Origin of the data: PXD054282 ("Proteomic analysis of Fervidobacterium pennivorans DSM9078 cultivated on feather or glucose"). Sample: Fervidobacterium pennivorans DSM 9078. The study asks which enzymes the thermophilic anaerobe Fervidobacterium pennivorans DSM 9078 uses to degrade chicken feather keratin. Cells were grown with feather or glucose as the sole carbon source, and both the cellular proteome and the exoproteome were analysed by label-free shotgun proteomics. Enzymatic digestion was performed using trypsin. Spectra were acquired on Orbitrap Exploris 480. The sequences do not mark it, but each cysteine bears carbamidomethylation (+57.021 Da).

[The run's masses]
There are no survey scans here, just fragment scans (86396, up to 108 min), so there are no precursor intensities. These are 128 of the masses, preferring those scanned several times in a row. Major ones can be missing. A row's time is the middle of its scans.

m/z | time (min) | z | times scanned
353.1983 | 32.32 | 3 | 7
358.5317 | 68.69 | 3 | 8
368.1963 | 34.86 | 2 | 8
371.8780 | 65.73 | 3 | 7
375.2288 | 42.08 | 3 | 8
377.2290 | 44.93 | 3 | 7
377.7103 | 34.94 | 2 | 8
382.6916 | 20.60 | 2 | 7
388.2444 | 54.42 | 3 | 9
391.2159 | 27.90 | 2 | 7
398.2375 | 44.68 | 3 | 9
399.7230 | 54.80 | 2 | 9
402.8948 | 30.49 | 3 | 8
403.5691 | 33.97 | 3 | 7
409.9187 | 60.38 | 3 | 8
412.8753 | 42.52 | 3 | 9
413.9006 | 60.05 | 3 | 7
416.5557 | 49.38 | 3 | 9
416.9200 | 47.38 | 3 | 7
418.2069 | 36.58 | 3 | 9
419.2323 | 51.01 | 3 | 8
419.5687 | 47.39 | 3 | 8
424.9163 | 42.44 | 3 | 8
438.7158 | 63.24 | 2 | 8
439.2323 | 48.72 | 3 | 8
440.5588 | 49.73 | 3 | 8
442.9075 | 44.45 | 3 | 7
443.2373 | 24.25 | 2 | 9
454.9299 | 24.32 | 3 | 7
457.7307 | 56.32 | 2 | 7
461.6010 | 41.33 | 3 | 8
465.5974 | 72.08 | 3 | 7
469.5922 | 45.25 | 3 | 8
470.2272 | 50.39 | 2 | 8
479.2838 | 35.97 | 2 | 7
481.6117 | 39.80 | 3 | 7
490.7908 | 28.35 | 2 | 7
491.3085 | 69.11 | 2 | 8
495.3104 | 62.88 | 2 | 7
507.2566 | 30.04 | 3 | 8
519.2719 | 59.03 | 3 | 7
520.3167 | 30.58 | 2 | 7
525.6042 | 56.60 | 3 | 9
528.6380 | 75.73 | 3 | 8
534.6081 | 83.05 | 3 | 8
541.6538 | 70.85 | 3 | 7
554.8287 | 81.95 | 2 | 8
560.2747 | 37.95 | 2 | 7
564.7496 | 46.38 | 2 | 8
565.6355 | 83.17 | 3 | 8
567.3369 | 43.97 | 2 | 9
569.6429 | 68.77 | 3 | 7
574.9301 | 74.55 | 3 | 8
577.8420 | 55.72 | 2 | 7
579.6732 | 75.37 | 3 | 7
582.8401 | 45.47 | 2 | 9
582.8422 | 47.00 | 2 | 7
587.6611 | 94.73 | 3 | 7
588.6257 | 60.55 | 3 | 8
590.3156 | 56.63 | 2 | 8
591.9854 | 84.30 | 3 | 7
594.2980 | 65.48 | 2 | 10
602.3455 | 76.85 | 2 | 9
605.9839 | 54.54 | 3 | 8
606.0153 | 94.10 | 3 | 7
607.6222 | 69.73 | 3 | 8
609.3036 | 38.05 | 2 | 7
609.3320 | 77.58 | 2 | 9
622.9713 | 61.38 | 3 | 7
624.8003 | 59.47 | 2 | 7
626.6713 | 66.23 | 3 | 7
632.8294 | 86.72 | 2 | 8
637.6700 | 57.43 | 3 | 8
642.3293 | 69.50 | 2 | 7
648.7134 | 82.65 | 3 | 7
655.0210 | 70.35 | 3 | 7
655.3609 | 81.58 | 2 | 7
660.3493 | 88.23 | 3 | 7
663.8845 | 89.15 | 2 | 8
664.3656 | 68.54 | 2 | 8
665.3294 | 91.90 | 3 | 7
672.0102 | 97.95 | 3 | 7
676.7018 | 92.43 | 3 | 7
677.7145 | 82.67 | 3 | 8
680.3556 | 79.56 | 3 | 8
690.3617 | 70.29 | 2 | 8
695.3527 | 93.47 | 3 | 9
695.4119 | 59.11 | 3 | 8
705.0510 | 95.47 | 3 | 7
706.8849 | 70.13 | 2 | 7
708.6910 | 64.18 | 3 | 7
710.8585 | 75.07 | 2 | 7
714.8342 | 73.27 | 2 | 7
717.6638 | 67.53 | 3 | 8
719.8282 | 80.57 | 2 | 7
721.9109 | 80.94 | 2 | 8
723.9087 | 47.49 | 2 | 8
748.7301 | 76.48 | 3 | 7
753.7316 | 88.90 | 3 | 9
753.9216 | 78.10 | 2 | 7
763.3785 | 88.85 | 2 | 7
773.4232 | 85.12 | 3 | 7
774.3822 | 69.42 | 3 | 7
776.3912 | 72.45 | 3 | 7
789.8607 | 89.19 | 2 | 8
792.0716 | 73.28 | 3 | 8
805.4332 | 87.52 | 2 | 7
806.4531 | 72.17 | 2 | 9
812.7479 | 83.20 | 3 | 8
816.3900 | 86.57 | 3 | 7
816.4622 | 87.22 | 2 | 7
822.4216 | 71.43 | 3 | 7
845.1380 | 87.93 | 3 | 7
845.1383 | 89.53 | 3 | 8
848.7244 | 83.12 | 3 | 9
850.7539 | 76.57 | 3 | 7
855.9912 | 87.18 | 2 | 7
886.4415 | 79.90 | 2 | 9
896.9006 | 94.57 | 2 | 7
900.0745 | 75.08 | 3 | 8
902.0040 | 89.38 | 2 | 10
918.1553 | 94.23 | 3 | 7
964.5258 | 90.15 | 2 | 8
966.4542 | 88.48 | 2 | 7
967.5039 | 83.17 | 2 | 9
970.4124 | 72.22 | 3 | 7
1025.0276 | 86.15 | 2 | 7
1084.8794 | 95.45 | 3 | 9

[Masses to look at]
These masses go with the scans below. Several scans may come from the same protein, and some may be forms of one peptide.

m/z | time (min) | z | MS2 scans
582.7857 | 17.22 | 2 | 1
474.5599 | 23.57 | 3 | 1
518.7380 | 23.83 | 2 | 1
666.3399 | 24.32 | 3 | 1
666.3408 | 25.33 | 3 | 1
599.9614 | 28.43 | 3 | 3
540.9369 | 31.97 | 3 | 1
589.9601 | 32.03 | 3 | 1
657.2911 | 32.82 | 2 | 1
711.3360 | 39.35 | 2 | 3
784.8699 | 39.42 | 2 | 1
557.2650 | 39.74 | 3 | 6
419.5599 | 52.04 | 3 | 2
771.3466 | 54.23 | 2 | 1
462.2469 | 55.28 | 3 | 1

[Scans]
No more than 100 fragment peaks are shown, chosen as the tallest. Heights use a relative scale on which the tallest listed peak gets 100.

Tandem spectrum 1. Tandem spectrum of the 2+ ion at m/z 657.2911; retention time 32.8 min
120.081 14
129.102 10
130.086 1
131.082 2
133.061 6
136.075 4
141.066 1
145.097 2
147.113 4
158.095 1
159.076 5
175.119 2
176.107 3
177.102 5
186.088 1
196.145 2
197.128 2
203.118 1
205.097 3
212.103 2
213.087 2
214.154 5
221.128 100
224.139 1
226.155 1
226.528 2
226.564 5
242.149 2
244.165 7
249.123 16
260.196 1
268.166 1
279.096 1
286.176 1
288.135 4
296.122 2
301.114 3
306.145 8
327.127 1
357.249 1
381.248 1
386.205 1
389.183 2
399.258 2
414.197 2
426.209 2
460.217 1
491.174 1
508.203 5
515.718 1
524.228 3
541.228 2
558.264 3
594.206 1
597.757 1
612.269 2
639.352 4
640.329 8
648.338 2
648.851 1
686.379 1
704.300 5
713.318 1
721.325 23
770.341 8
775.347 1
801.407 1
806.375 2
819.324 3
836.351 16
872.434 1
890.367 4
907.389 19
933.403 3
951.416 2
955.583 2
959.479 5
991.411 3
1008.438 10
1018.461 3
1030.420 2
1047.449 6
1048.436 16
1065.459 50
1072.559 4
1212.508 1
Suggested sequence: TFGTADGRPDYN
Estimated confidence: very high, 99%
Protein: ABC-type dipeptide transport system, periplasmic component (Ferpe_0409, H9UAK6)
Interpreted peaks:
120.08,immonium F
131.08,GT-CO internal
133.06,y1+
136.08,immonium Y
141.07,GT-H2O internal
159.08,GT internal
177.10,FG-CO internal
205.10,FG internal
213.09,PD internal
221.13,a2+
249.12,b2+
279.10,y2-NH3+
288.14,b3-H2O+
296.12,y2+
306.15,b3+
389.18,b4-H2O+
426.21,DGRP internal
460.22,b5-H2O+
491.17,y4-NH3+
508.20,y4+
524.23,y10-H2O++
597.76,y11-H2O++
704.30,y6-NH3+
721.33,y6+
806.38,b8+
819.32,y7-NH3+
836.35,y7+
890.37,y8-NH3+
907.39,y8+
991.41,y9-NH3+
1008.44,y9+
1018.46,b10+
1047.45,y10-H2O+
1048.44,y10-NH3+
1065.46,y10+

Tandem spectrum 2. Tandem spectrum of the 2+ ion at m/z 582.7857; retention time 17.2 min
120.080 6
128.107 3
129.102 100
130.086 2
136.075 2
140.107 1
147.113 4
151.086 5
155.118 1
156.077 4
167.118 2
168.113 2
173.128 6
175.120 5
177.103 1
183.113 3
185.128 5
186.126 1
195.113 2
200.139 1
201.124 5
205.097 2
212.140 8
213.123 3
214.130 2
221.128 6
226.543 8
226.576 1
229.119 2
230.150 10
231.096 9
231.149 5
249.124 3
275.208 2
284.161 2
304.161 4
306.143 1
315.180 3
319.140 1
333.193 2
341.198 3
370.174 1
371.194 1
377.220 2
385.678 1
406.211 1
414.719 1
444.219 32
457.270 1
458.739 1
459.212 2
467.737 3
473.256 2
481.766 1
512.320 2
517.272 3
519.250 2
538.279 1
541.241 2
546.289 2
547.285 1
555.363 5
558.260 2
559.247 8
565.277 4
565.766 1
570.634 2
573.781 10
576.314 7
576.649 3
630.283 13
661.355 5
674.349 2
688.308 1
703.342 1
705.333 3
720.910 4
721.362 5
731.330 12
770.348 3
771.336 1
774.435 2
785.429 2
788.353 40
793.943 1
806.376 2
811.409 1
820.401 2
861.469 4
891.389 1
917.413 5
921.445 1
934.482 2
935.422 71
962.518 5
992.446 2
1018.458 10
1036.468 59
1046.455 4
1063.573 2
Suggested sequence: KTFGTADGRPD
Estimated confidence: very high, 99%
Protein: ABC-type dipeptide transport system, periplasmic component (Ferpe_0409, H9UAK6)
Interpreted peaks:
120.08,immonium F
177.10,FG-CO internal
205.10,FG internal
212.14,b2-H2O+
213.12,b2-NH3+
214.13,GR internal
221.13,TF-CO internal
230.15,b2+
231.10,y2+
249.12,TF internal
306.14,TFG internal
370.17,y3-NH3+
377.22,b3+
385.68,y8-H2O++
444.22,y4+
458.74,b9-H2O++
459.21,y9-H2O++
467.74,b9++
517.27,b5-H2O+
541.24,y5-H2O+
559.25,y5+
573.78,precursor-H2O++
630.28,y6+
703.34,b7-H2O+
731.33,y7+
770.35,y8-H2O+
788.35,y8+
917.41,y9-H2O+
934.48,b9+
935.42,y9+
1018.46,y10-H2O+
1036.47,y10+

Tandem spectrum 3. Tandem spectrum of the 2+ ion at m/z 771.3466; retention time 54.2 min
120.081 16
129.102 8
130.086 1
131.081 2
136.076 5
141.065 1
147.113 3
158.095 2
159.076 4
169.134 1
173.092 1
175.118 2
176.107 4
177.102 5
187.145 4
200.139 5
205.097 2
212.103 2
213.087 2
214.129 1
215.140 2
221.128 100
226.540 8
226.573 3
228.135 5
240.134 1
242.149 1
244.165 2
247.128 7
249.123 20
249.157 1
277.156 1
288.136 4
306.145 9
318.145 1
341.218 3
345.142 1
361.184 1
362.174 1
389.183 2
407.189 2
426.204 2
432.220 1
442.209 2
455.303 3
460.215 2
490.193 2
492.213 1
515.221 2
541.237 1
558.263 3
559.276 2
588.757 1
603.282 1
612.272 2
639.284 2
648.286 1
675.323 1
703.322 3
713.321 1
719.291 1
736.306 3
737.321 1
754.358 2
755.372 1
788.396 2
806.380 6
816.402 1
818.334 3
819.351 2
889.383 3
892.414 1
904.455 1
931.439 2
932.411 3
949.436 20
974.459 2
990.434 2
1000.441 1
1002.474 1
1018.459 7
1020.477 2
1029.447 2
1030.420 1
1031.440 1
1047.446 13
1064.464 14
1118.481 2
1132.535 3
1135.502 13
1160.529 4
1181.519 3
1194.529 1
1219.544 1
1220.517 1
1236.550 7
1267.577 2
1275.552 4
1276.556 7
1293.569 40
Compared with scan 1, this peptide measures about 228.11 Da heavier. The peaks in common include scan 1's b2+, b3+, b8+ and b10+. Moved by the same mass: scan 1's y6+ to 949.44 (y8+ here), y7+ to 1064.46 (y9+ here), y8+ to 1135.50 (y10+ here), y9+ to 1236.55 (y11+ here), y10+ to 1293.57 (y12+ here).
Suggested sequence: TFGTADGRPDYNLD
Estimated confidence: very high, 99%
Protein: ABC-type dipeptide transport system, periplasmic component (Ferpe_0409, H9UAK6)
Interpreted peaks:
120.08,immonium F
131.08,GT-CO internal
136.08,immonium Y
141.07,GT-H2O internal
159.08,GT internal
173.09,TA internal
177.10,FG-CO internal
200.14,NL-CO internal
205.10,FG internal
213.09,PD internal
214.13,GR internal
221.13,a2+
228.14,NL internal
247.13,y2+
249.12,b2+
288.14,b3-H2O+
306.15,b3+
345.14,GTAD internal
389.18,b4-H2O+
407.19,b4+
460.22,b5-H2O+
490.19,PDYN internal
639.28,b12-H2O++
648.29,b12++
719.29,y6-NH3+
806.38,b8+
892.41,y7+
932.41,y8-NH3+
949.44,y8+
1000.44,b10-H2O+
1018.46,b10+
1047.45,y9-NH3+
1064.46,y9+
1118.48,y10-NH3+
1135.50,y10+
1181.52,b11+
1236.55,y11+
1275.55,y12-H2O+
1293.57,y12+

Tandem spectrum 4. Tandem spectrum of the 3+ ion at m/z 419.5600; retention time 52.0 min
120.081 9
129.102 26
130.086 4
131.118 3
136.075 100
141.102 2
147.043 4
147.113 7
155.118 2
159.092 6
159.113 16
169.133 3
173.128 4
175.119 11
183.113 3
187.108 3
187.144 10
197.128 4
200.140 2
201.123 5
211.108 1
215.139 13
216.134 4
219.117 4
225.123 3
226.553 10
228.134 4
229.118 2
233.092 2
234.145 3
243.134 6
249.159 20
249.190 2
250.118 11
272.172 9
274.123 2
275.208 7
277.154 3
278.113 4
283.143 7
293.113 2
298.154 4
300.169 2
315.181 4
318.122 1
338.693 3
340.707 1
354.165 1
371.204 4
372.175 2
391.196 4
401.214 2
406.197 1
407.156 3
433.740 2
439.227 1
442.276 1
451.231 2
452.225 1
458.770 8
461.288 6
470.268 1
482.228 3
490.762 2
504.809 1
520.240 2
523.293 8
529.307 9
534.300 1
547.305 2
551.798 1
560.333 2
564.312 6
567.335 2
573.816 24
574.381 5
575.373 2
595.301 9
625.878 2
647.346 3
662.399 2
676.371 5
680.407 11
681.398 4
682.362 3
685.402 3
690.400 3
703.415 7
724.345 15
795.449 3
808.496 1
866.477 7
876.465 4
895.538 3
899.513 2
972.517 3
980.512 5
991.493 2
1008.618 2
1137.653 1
Suggested sequence: YINYELWKK
Estimated confidence: very high, 99%
Protein: ABC-type dipeptide transport system, periplasmic component (Ferpe_0409, H9UAK6)
Interpreted peaks:
129.10,y1-H2O+
130.09,y1-NH3+
136.08,immonium Y
147.11,y1+
159.09,immonium W
249.16,a2+
275.21,y2+
277.15,b2+
391.20,b3+
406.20,YEL internal
407.16,NYE internal
433.74,y6++
461.29,y3+
490.76,y7++
520.24,INYE internal
547.31,y8++
685.40,y5-H2O+
703.42,y5+
866.48,y6+
980.51,y7+

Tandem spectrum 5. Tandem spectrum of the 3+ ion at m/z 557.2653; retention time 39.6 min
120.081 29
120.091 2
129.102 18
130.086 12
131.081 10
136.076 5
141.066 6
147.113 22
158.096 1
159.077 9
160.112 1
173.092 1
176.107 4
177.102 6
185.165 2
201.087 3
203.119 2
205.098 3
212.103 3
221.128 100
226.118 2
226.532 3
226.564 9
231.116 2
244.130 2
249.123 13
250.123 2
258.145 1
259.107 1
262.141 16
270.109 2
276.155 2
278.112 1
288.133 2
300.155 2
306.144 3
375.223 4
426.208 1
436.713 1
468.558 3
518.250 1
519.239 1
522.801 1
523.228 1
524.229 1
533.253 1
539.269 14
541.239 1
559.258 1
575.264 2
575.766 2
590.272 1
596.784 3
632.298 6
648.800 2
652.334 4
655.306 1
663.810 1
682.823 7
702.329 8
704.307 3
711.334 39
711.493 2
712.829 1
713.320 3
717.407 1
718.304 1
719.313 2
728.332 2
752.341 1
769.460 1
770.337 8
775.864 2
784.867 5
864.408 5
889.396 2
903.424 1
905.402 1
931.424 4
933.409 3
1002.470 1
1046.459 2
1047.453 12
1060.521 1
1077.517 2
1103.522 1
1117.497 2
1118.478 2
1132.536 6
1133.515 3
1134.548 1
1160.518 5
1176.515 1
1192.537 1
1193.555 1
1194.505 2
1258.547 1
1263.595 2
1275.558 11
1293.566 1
Compared with scan 3, this peptide measures about 128.10 Da heavier. The peaks in common include that scan's b2+ and b3+. Shifted by that mass: that scan's y2+ to 375.22 (y3+ here), y10+ to 1263.60 (y11+ here).
Suggested sequence: TFGTADGRPDYNLDK
Estimated confidence: very high, 99%
Protein: ABC-type dipeptide transport system, periplasmic component (Ferpe_0409, H9UAK6)
Interpreted peaks:
120.08,immonium F
129.10,y1-H2O+
130.09,y1-NH3+
131.08,GT-CO internal
136.08,immonium Y
141.07,GT-H2O internal
147.11,y1+
159.08,GT internal
173.09,TA internal
177.10,FG-CO internal
205.10,FG internal
221.13,a2+
231.12,b2-H2O+
244.13,y2-H2O+
249.12,b2+
262.14,y2+
278.11,YN internal
288.13,b3-H2O+
306.14,b3+
375.22,y3+
426.21,DGRP internal
539.27,y9++
596.78,y10++
632.30,y11++
652.33,y5+
682.82,y12++
702.33,y13-H2O++
711.33,y13++
718.30,PDYNLD internal
775.86,y14-H2O++
784.87,y14++
864.41,y7+
903.42,b9+
1263.60,y11+

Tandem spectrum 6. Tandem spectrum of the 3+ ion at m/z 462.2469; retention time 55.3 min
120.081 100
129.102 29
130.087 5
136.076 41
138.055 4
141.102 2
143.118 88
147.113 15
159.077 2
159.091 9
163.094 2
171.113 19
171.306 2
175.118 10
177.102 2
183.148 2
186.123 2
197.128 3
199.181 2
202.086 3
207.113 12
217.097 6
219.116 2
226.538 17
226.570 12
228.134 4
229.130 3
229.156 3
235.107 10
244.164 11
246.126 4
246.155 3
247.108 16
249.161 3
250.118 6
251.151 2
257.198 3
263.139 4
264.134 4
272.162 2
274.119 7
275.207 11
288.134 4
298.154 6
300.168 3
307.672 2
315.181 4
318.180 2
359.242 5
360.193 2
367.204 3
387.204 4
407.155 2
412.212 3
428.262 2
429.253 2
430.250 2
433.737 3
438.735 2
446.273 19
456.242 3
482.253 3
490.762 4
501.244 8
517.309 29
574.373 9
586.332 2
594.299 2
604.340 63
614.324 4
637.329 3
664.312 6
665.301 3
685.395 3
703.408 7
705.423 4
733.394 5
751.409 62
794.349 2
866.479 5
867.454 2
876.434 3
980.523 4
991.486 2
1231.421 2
Relative to scan 4, the neutral mass is about 128.06 Da heavier. Shared peaks include scan 4's y1+, y2+, y5+, y6+, y6++, y7+ and y7++.
Suggested sequence: QYINYELWKK
Estimated confidence: very high, 99%
Protein: ABC-type dipeptide transport system, periplasmic component (Ferpe_0409, H9UAK6)
Interpreted peaks:
129.10,y1-H2O+
130.09,y1-NH3+
136.08,immonium Y
147.11,y1+
159.09,immonium W
257.20,y2-H2O+
264.13,a2+
274.12,b2-H2O+
275.21,y2+
387.20,b3-H2O+
433.74,y6++
456.24,precursor-H2O+++
482.25,y7-NH3++
490.76,y7++
501.24,b4-H2O+
574.37,y4+
664.31,b5-H2O+
665.30,b5-NH3+
685.40,y5-H2O+
703.41,y5+
794.35,b6-NH3+
866.48,y6+
980.52,y7+
Another precursor seems to contribute: GIFSASLAR [z=2] - b2+ 171.11, y1+ 175.12, y2+ 246.16, b3+ 318.18, y3+ 359.24, y4+ 446.27, y5+ 517.31, y6+ 604.34, y7+ 751.41

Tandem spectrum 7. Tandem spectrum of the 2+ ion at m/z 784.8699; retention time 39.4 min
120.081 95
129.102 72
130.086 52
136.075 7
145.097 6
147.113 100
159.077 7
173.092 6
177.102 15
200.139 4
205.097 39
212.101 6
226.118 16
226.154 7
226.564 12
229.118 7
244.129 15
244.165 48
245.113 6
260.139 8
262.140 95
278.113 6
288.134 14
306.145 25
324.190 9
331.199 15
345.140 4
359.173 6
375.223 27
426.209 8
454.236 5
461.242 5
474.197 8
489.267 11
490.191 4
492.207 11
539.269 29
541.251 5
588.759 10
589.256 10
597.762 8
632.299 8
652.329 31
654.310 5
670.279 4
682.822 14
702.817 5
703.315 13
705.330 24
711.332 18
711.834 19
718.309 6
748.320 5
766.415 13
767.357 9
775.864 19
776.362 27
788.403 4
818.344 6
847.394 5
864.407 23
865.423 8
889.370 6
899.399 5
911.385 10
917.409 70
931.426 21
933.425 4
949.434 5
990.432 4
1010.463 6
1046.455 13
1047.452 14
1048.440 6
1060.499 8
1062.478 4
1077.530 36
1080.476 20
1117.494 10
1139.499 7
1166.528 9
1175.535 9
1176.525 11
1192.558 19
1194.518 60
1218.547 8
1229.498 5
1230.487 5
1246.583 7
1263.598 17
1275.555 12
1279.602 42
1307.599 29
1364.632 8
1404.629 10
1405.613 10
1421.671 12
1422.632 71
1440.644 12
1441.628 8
Against scan 5, the neutral mass is about 101.05 Da lighter. The peaks in common include scan 5's y3+, y5+, y7+, y9++, y11+, y11++, y12++ and y13++. Moved by the same mass: that scan's b3+ to 205.10 (b2+ here).
Suggested sequence: FGTADGRPDYNLDK
Estimated confidence: very high, 99%
Protein: ABC-type dipeptide transport system, periplasmic component (Ferpe_0409, H9UAK6)
Interpreted peaks:
120.08,immonium F
129.10,y1-H2O+
130.09,y1-NH3+
136.08,immonium Y
145.10,TA-CO internal
147.11,y1+
159.08,GT internal
173.09,TA internal
177.10,a2+
205.10,b2+
229.12,LD internal
244.13,y2-H2O+
245.11,y2-NH3+
262.14,y2+
278.11,YN internal
288.13,b3-H2O+
306.15,b3+
345.14,GTAD internal
359.17,b4-H2O+
375.22,y3+
426.21,DGRP internal
474.20,b5-H2O+
489.27,y4+
490.19,PDYN internal
492.21,b5+
539.27,y9++
588.76,b11-H2O++
589.26,b11-NH3++
597.76,b11++
632.30,y11++
652.33,y5+
654.31,b12++
682.82,y12++
702.82,b13-H2O++
705.33,b7+
711.33,y13++
711.83,y13++ isotope
718.31,PDYNLD internal
767.36,y6+
775.86,precursor-H2O++
776.36,precursor-NH3++
864.41,y7+
899.40,b9-H2O+
917.41,b9+
1060.50,y9-NH3+
1077.53,y9+
1080.48,b10+
1166.53,a11+
1175.54,y10-NH3+
1192.56,y10+
1194.52,b11+
1263.60,y11+
1279.60,a12+
1307.60,b12+
1364.63,y12+
1404.63,b13-H2O+
1405.61,b13-NH3+
1421.67,y13+
1422.63,b13+

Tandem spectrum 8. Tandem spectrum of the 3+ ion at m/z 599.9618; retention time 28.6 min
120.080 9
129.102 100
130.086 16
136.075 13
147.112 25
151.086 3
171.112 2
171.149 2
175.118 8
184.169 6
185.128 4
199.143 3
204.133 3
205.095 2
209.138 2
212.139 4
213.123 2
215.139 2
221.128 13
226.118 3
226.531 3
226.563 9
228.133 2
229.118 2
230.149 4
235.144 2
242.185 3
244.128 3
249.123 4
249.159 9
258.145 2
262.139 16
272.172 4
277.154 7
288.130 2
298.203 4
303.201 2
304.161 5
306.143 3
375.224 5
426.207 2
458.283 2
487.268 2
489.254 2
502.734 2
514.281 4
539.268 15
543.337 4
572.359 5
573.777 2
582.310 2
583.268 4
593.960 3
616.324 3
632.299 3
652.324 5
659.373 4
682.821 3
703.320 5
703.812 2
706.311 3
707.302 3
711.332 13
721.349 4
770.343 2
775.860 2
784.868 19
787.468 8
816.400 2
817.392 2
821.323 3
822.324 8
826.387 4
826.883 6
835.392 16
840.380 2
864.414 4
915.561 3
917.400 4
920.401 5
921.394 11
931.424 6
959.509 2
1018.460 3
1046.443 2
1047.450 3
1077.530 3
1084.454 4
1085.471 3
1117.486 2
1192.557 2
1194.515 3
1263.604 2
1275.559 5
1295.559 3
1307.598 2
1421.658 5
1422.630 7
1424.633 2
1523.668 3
Against scan 5, this peptide measures about 128.09 Da heavier. The peaks in common include scan 5's y5+, y7+, y9++, y11+, y11++, y12++, y13++ and y14++.
Suggested sequence: KTFGTADGRPDYNLDK
Estimated confidence: very high, 99%
Protein: ABC-type dipeptide transport system, periplasmic component (Ferpe_0409, H9UAK6)
Interpreted peaks:
120.08,immonium F
129.10,y1-H2O+
130.09,y1-NH3+
136.08,immonium Y
147.11,y1+
212.14,b2-H2O+
213.12,b2-NH3+
230.15,b2+
244.13,y2-H2O+
262.14,y2+
306.14,TFG internal
375.22,y3+
426.21,DGRP internal
539.27,y9++
573.78,b11++
593.96,precursor-H2O+++
632.30,y11++
652.32,y5+
682.82,y12++
703.32,b13-H2O++
703.81,b13-NH3++
711.33,y13++
721.35,b7+
775.86,y14-H2O++
784.87,y14++
826.39,b15++
826.88,y15-NH3++
835.39,y15++
864.41,y7+
1077.53,y9+
1192.56,y10+
1263.60,y11+
1421.66,y13+

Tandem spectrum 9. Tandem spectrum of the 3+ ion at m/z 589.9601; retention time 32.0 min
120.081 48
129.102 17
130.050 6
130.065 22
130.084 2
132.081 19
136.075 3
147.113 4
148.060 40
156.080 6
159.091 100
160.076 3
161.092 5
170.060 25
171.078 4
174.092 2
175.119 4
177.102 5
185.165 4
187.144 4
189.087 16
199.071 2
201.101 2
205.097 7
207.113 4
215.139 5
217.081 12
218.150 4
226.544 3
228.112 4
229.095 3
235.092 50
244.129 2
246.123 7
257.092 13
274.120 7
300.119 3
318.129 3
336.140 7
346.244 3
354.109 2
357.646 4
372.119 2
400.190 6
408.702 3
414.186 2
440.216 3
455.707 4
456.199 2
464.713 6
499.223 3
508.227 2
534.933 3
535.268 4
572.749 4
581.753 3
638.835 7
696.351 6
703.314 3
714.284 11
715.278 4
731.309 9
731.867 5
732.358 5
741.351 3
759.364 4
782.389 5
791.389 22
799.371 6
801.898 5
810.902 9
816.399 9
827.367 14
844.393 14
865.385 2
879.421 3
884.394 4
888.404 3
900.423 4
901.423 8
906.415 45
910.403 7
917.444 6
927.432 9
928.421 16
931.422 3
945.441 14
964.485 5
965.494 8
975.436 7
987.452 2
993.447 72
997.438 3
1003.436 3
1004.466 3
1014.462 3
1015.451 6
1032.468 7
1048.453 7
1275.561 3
Relative to scan 7, the neutral mass is about 199.13 Da heavier. Recurring here: scan 7's b2+ and y1+. Moved by the same mass, divided by the ion's charge: that scan's y9++ to 638.84 (y11++ here), y11++ to 731.87 (y13++ here), y12++ to 782.39 (y14++ here), y13++ to 810.90 (y15++ here).
Suggested sequence: FGTADGRPDYNLDKAK
Estimated confidence: high, 90%
Protein: ABC-type dipeptide transport system, periplasmic component (Ferpe_0409, H9UAK6)
Interpreted peaks:
120.08,immonium F
129.10,y1-H2O+
130.08,y1-NH3+
136.08,immonium Y
147.11,y1+
177.10,a2+
205.10,b2+
218.15,y2+
346.24,y3+
638.84,y11++
696.35,y12++
731.87,y13++
782.39,y14++
801.90,y15-H2O++
810.90,y15++

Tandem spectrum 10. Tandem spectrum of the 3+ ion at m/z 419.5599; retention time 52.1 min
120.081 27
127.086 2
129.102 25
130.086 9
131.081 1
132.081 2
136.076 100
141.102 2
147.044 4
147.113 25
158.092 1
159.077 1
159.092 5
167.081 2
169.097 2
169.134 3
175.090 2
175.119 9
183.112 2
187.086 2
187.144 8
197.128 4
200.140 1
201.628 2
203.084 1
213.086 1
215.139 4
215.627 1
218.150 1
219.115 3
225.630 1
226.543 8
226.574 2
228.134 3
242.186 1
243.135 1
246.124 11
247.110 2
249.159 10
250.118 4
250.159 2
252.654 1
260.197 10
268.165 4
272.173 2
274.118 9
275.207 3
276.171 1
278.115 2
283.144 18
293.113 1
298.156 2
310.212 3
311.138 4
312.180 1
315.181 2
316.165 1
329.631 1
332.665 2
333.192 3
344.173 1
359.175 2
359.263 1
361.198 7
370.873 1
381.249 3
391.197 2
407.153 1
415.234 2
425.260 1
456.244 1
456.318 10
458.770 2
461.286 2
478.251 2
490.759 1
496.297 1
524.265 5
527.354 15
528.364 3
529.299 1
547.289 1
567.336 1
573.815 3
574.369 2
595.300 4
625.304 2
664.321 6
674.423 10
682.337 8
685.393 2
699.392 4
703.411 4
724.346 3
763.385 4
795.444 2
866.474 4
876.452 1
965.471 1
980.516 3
The same precursor as scan 4 and at about the same time. Shared peaks include that scan's b3+, y1+, y2+, y3+, y5+, y6+, y7+ and y7++.
Suggested sequence: YINYELWKK
Estimated confidence: high, 95%
Protein: ABC-type dipeptide transport system, periplasmic component (Ferpe_0409, H9UAK6)
Interpreted peaks:
129.10,y1-H2O+
130.09,y1-NH3+
136.08,immonium Y
147.11,y1+
159.09,immonium W
249.16,a2+
275.21,y2+
391.20,b3+
407.15,NYE internal
461.29,y3+
490.76,y7++
574.37,y4+
703.41,y5+
866.47,y6+
980.52,y7+

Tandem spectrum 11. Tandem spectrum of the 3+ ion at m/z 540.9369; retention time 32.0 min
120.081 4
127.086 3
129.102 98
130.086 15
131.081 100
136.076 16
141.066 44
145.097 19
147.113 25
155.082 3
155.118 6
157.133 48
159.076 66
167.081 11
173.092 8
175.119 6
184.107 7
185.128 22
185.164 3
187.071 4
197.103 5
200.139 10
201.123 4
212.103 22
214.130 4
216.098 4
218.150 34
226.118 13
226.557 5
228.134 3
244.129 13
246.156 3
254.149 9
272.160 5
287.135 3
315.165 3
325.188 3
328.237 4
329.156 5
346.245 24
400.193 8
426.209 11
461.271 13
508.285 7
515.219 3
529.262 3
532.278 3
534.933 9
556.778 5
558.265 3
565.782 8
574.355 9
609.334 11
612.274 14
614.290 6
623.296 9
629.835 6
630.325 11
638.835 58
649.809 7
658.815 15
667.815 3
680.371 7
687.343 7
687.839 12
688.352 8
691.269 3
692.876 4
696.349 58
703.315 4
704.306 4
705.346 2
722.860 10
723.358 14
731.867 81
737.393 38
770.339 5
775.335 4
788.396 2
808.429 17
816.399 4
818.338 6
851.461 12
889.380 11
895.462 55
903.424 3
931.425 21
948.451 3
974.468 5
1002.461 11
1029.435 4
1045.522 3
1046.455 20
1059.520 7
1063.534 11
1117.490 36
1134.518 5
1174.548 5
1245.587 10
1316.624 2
Against scan 9, this peptide measures about 147.07 Da lighter. Shared peaks include that scan's y1+, y2+, y3+, y11++, y12++ and y13++.
Suggested sequence: GTADGRPDYNLDKAK
Estimated confidence: very high, 99%
Protein: ABC-type dipeptide transport system, periplasmic component (Ferpe_0409, H9UAK6)
Interpreted peaks:
129.10,y1-H2O+
130.09,y1-NH3+
131.08,a2+
136.08,immonium Y
141.07,b2-H2O+
145.10,TA-CO internal
147.11,y1+
155.08,TA-H2O internal
159.08,b2+
173.09,TA internal
187.07,AD internal
200.14,y2-H2O+
201.12,y2-NH3+
212.10,b3-H2O+
214.13,GR internal
218.15,y2+
228.13,NL internal
244.13,DK internal
315.17,DKA internal
328.24,y3-H2O+
329.16,DGR internal
346.25,y3+
400.19,ADGR internal
426.21,DGRP internal
461.27,y4+
515.22,b10-H2O++
532.28,y9++
534.93,precursor-H2O+++
558.27,b6+
574.36,y5+
629.84,y11-H2O++
630.33,y11-NH3++
638.84,y11++
687.34,y12-H2O++
687.84,y12-NH3++
696.35,y12++
722.86,y13-H2O++
723.36,y13-NH3++
731.87,y13++
770.34,b8+
851.46,y7+
1029.44,b10-H2O+
1045.52,y9-H2O+
1063.53,y9+

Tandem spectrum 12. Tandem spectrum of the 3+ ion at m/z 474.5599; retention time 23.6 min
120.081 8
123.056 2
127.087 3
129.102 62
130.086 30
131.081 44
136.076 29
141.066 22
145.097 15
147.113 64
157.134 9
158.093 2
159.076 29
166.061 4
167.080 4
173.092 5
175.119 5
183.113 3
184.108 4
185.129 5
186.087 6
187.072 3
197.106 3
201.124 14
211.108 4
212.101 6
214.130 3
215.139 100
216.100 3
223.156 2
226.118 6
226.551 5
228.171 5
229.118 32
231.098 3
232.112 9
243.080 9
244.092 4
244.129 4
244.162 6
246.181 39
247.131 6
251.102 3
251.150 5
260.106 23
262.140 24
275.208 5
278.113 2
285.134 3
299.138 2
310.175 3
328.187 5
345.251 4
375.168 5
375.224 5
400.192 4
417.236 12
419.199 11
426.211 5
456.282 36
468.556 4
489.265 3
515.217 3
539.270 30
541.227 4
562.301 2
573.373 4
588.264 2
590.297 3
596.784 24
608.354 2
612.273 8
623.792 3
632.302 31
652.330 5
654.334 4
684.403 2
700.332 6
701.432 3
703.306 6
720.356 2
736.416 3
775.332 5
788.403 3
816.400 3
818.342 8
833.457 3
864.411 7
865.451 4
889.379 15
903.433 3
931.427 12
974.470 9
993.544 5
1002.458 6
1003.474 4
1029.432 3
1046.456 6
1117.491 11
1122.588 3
Compared with scan 7, the neutral mass is about 147.07 Da lighter. The peaks in common include that scan's y1+, y2+, y3+, y4+, y5+, y7+, y9++ and y11++. Moved by the same mass: scan 7's b3+ to 159.08 (b2+ here).
Suggested sequence: GTADGRPDYNLDK
Estimated confidence: very high, 99%
Protein: ABC-type dipeptide transport system, periplasmic component (Ferpe_0409, H9UAK6)
Interpreted peaks:
129.10,y1-H2O+
130.09,y1-NH3+
131.08,a2+
136.08,immonium Y
141.07,b2-H2O+
147.11,y1+
159.08,b2+
212.10,b3-H2O+
244.09,ADG internal
244.13,y2-H2O+
262.14,y2+
375.22,y3+
400.19,ADGR internal
426.21,DGRP internal
468.56,precursor-H2O+++
489.27,y4+
539.27,y9++
596.78,y10++
623.79,y11-NH3++
632.30,y11++
652.33,y5+
864.41,y7+
1029.43,b10-H2O+

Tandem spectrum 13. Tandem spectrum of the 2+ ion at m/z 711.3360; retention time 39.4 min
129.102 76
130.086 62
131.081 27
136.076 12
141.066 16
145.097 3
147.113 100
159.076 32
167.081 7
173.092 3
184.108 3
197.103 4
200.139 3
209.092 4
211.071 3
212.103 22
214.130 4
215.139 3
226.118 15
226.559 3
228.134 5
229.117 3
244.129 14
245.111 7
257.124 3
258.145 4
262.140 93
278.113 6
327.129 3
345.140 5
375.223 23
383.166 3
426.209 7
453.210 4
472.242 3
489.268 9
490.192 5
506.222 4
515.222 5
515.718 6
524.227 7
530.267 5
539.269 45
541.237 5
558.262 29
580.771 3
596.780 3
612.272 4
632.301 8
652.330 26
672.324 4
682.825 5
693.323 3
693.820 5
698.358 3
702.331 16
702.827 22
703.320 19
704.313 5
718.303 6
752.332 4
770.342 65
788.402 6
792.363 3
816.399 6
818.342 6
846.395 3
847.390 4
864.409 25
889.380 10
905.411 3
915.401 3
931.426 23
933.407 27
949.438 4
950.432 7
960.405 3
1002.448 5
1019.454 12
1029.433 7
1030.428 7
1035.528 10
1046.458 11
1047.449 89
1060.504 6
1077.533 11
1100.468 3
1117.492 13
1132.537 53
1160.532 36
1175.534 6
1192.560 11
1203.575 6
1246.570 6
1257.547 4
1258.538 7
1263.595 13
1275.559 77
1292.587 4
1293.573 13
Same neutral mass as scan 12, in a different charge state, but 16 min later. Recurring here: that scan's y2+, y3+, y4+, y5+, y7+, y9++, y10++ and y11++.
Suggested sequence: GTADGRPDYNLDK
Estimated confidence: very high, 99%
Protein: ABC-type dipeptide transport system, periplasmic component (Ferpe_0409, H9UAK6)
Interpreted peaks:
129.10,y1-H2O+
130.09,y1-NH3+
131.08,a2+
136.08,immonium Y
141.07,b2-H2O+
145.10,TA-CO internal
147.11,y1+
159.08,b2+
173.09,TA internal
200.14,NL-CO internal
212.10,b3-H2O+
214.13,GR internal
228.13,NL internal
229.12,LD internal
244.13,y2-H2O+
245.11,y2-NH3+
262.14,y2+
278.11,YN internal
327.13,b4-H2O+
345.14,b4+
375.22,y3+
426.21,DGRP internal
472.24,y4-NH3+
489.27,y4+
490.19,PDYN internal
506.22,DYNL internal
515.22,b10-H2O++
515.72,b10-NH3++
524.23,b10++
530.27,y9-H2O++
539.27,y9++
541.24,b6-NH3+
558.26,b6+
580.77,b11++
596.78,y10++
632.30,y11++
652.33,y5+
682.83,y12++
702.33,precursor-H2O++
702.83,precursor-NH3++
718.30,PDYNLD internal
752.33,b8-H2O+
770.34,b8+
846.40,y7-H2O+
847.39,y7-NH3+
864.41,y7+
905.41,a9+
915.40,b9-H2O+
933.41,b9+
1019.45,a10+
1029.43,b10-H2O+
1030.43,b10-NH3+
1047.45,b10+
1060.50,y9-NH3+
1077.53,y9+
1132.54,a11+
1160.53,b11+
1175.53,y10-NH3+
1192.56,y10+
1246.57,y11-NH3+
1257.55,b12-H2O+
1258.54,b12-NH3+
1263.60,y11+
1275.56,b12+

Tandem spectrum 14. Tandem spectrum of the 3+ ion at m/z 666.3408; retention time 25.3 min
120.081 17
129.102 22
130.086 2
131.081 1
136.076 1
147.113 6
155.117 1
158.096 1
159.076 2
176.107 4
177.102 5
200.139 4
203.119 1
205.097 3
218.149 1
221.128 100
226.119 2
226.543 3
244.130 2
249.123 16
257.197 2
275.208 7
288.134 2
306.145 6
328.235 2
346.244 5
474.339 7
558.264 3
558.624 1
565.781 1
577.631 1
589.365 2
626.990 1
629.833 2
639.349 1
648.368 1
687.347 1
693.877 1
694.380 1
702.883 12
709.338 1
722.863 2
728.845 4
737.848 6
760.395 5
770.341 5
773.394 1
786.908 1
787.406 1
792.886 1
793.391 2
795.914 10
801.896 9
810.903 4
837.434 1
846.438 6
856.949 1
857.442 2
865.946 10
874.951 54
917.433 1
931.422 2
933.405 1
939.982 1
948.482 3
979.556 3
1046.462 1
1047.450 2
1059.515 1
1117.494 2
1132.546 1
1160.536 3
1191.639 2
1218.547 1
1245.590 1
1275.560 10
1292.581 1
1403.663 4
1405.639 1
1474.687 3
Relative to scan 5, the neutral mass is about 327.23 Da heavier. Recurring here: scan 5's b2+, b3+ and y1+. Moved by the same mass, divided by the ion's charge: scan 5's y2+ to 589.37 (y5+ here), y5+ to 979.56 (y8+ here), y7+ to 1191.64 (y10+ here), y9++ to 702.88 (y12++ here), y10++ to 760.40 (y13++ here).
Suggested sequence: TFGTADGRPDYNLDKAKK
Estimated confidence: very high, 99%
Protein: ABC-type dipeptide transport system, periplasmic component (Ferpe_0409, H9UAK6)
Interpreted peaks:
120.08,immonium F
129.10,y1-H2O+
130.09,y1-NH3+
131.08,GT-CO internal
136.08,immonium Y
147.11,y1+
159.08,GT internal
177.10,FG-CO internal
200.14,KA internal
205.10,FG internal
221.13,a2+
244.13,DK internal
249.12,b2+
257.20,y2-H2O+
275.21,y2+
288.13,b3-H2O+
306.15,b3+
328.24,y3-H2O+
346.24,y3+
474.34,y4+
589.37,y5+
693.88,y12-H2O++
694.38,y12-H2O++ isotope
702.88,y12++
760.40,y13++
786.91,y14-H2O++
787.41,y14-NH3++
795.91,y14++
837.43,y15-H2O++
846.44,y15++
865.95,y16-H2O++
874.95,y16++
917.43,b17-NH3++
948.48,y17++
979.56,y8+
1191.64,y10+

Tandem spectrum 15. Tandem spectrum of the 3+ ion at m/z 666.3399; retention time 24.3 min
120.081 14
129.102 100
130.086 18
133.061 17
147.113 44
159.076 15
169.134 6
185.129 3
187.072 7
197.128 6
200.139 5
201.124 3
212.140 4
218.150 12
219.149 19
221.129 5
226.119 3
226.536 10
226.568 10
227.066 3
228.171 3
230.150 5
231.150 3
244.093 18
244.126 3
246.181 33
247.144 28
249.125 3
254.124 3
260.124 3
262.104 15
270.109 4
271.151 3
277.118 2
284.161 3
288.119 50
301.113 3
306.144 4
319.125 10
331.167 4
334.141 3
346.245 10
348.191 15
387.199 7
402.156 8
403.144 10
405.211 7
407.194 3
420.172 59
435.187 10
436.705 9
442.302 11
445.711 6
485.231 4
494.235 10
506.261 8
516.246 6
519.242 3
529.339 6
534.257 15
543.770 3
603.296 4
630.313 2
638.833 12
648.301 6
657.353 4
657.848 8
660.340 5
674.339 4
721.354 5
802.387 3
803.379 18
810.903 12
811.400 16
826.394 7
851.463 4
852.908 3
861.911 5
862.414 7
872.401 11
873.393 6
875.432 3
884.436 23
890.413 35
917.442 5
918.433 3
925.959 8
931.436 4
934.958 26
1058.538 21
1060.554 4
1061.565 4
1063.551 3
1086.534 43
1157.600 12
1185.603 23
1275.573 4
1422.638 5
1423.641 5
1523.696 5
Against scan 8, the neutral mass is about 199.13 Da heavier. Shared peaks include scan 8's b2+, b7+, b15++ and y1+. Shifted by that mass, divided by the ion's charge: scan 8's y5+ to 851.46 (y7+ here), y7+ to 1063.55 (y9+ here), y9++ to 638.83 (y11++ here), y13++ to 810.90 (y15++ here), y14++ to 884.44 (y16++ here).
Suggested sequence: KTFGTADGRPDYNLDKAK
Estimated confidence: very high, 99%
Protein: ABC-type dipeptide transport system, periplasmic component (Ferpe_0409, H9UAK6)
Interpreted peaks:
120.08,immonium F
129.10,y1-H2O+
130.09,y1-NH3+
147.11,y1+
200.14,y2-H2O+
201.12,y2-NH3+
212.14,b2-H2O+
218.15,y2+
230.15,b2+
244.09,ADG internal
270.11,TAD-H2O internal
288.12,TAD internal
306.14,TFG internal
346.25,y3+
407.19,TFGT internal
630.31,y11-NH3++
638.83,y11++
660.34,precursor-H2O+++
721.35,b7+
802.39,y15-NH3++
810.90,y15++
811.40,y15++ isotope
826.39,b15++
851.46,y7+
875.43,y16-H2O++
884.44,y16++
917.44,b9-NH3+
925.96,b17++
934.96,y17++
1063.55,y9+
1423.64,b13+

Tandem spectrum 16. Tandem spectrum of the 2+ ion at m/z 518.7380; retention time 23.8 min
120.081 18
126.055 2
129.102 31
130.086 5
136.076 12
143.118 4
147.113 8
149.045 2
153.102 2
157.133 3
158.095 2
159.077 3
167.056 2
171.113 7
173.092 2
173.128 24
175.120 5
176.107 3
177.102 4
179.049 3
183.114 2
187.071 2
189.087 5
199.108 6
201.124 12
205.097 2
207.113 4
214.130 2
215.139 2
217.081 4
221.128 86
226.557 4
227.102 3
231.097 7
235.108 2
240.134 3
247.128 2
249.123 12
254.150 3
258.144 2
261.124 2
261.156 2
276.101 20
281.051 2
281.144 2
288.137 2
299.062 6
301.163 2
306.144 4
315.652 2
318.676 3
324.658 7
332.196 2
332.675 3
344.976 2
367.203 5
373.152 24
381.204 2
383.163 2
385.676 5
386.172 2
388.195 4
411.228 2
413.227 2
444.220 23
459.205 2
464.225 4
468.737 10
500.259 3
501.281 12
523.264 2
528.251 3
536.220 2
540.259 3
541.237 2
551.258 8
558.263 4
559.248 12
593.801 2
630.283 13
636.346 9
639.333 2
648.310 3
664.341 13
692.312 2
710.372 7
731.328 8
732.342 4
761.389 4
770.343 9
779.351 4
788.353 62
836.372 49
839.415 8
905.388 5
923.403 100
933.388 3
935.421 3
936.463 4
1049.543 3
Against scan 2, the neutral mass is about 128.10 Da lighter. Shared peaks include scan 2's y2+, y4+, y5+, y6+, y7+, y8+ and y9+. Shifted by that mass: that scan's b3+ to 249.12 (b2+ here).
Suggested sequence: TFGTADGRPD
Estimated confidence: very high, 99%
Protein: ABC-type dipeptide transport system, periplasmic component (Ferpe_0409, H9UAK6)
Interpreted peaks:
120.08,immonium F
221.13,a2+
231.10,y2+
249.12,b2+
288.14,b3-H2O+
306.14,b3+
385.68,y8-H2O++
444.22,y4+
459.21,y9-H2O++
541.24,y5-H2O+
559.25,y5+
630.28,y6+
731.33,y7+
770.34,y8-H2O+
788.35,y8+
935.42,y9+

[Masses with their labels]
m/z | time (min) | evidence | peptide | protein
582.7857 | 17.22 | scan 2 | KTFGTADGRPD | ABC-type dipeptide transport system, periplasmic component (H9UAK6)
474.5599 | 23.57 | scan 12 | GTADGRPDYNLDK | ABC-type dipeptide transport system, periplasmic component (H9UAK6)
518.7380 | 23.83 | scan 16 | TFGTADGRPD | ABC-type dipeptide transport system, periplasmic component (H9UAK6)
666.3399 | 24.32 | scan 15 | KTFGTADGRPDYNLDKAK | ABC-type dipeptide transport system, periplasmic component (H9UAK6)
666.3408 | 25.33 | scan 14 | TFGTADGRPDYNLDKAKK | ABC-type dipeptide transport system, periplasmic component (H9UAK6)
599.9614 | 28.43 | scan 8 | KTFGTADGRPDYNLDK | ABC-type dipeptide transport system, periplasmic component (H9UAK6)
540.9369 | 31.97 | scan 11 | GTADGRPDYNLDKAK | ABC-type dipeptide transport system, periplasmic component (H9UAK6)
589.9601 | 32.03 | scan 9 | FGTADGRPDYNLDKAK | ABC-type dipeptide transport system, periplasmic component (H9UAK6)
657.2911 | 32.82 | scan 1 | TFGTADGRPDYN | ABC-type dipeptide transport system, periplasmic component (H9UAK6)
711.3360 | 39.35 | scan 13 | GTADGRPDYNLDK | ABC-type dipeptide transport system, periplasmic component (H9UAK6)
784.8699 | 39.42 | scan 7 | FGTADGRPDYNLDK | ABC-type dipeptide transport system, periplasmic component (H9UAK6)
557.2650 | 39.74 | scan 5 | TFGTADGRPDYNLDK | ABC-type dipeptide transport system, periplasmic component (H9UAK6)
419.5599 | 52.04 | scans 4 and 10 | YINYELWKK | ABC-type dipeptide transport system, periplasmic component (H9UAK6)
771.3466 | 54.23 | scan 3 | TFGTADGRPDYNLD | ABC-type dipeptide transport system, periplasmic component (H9UAK6)
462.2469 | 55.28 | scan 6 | QYINYELWKK | ABC-type dipeptide transport system, periplasmic component (H9UAK6)

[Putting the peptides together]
- Scans 1, 2, 3, 4, 5, 6, 7, 8, 9, 10, 11, 12, 13, 14, 15 and 16: 14 peptides of ABC-type dipeptide transport system, periplasmic component (Ferpe_0409, H9UAK6). These scans cover residues 341-368 of its 604 residues.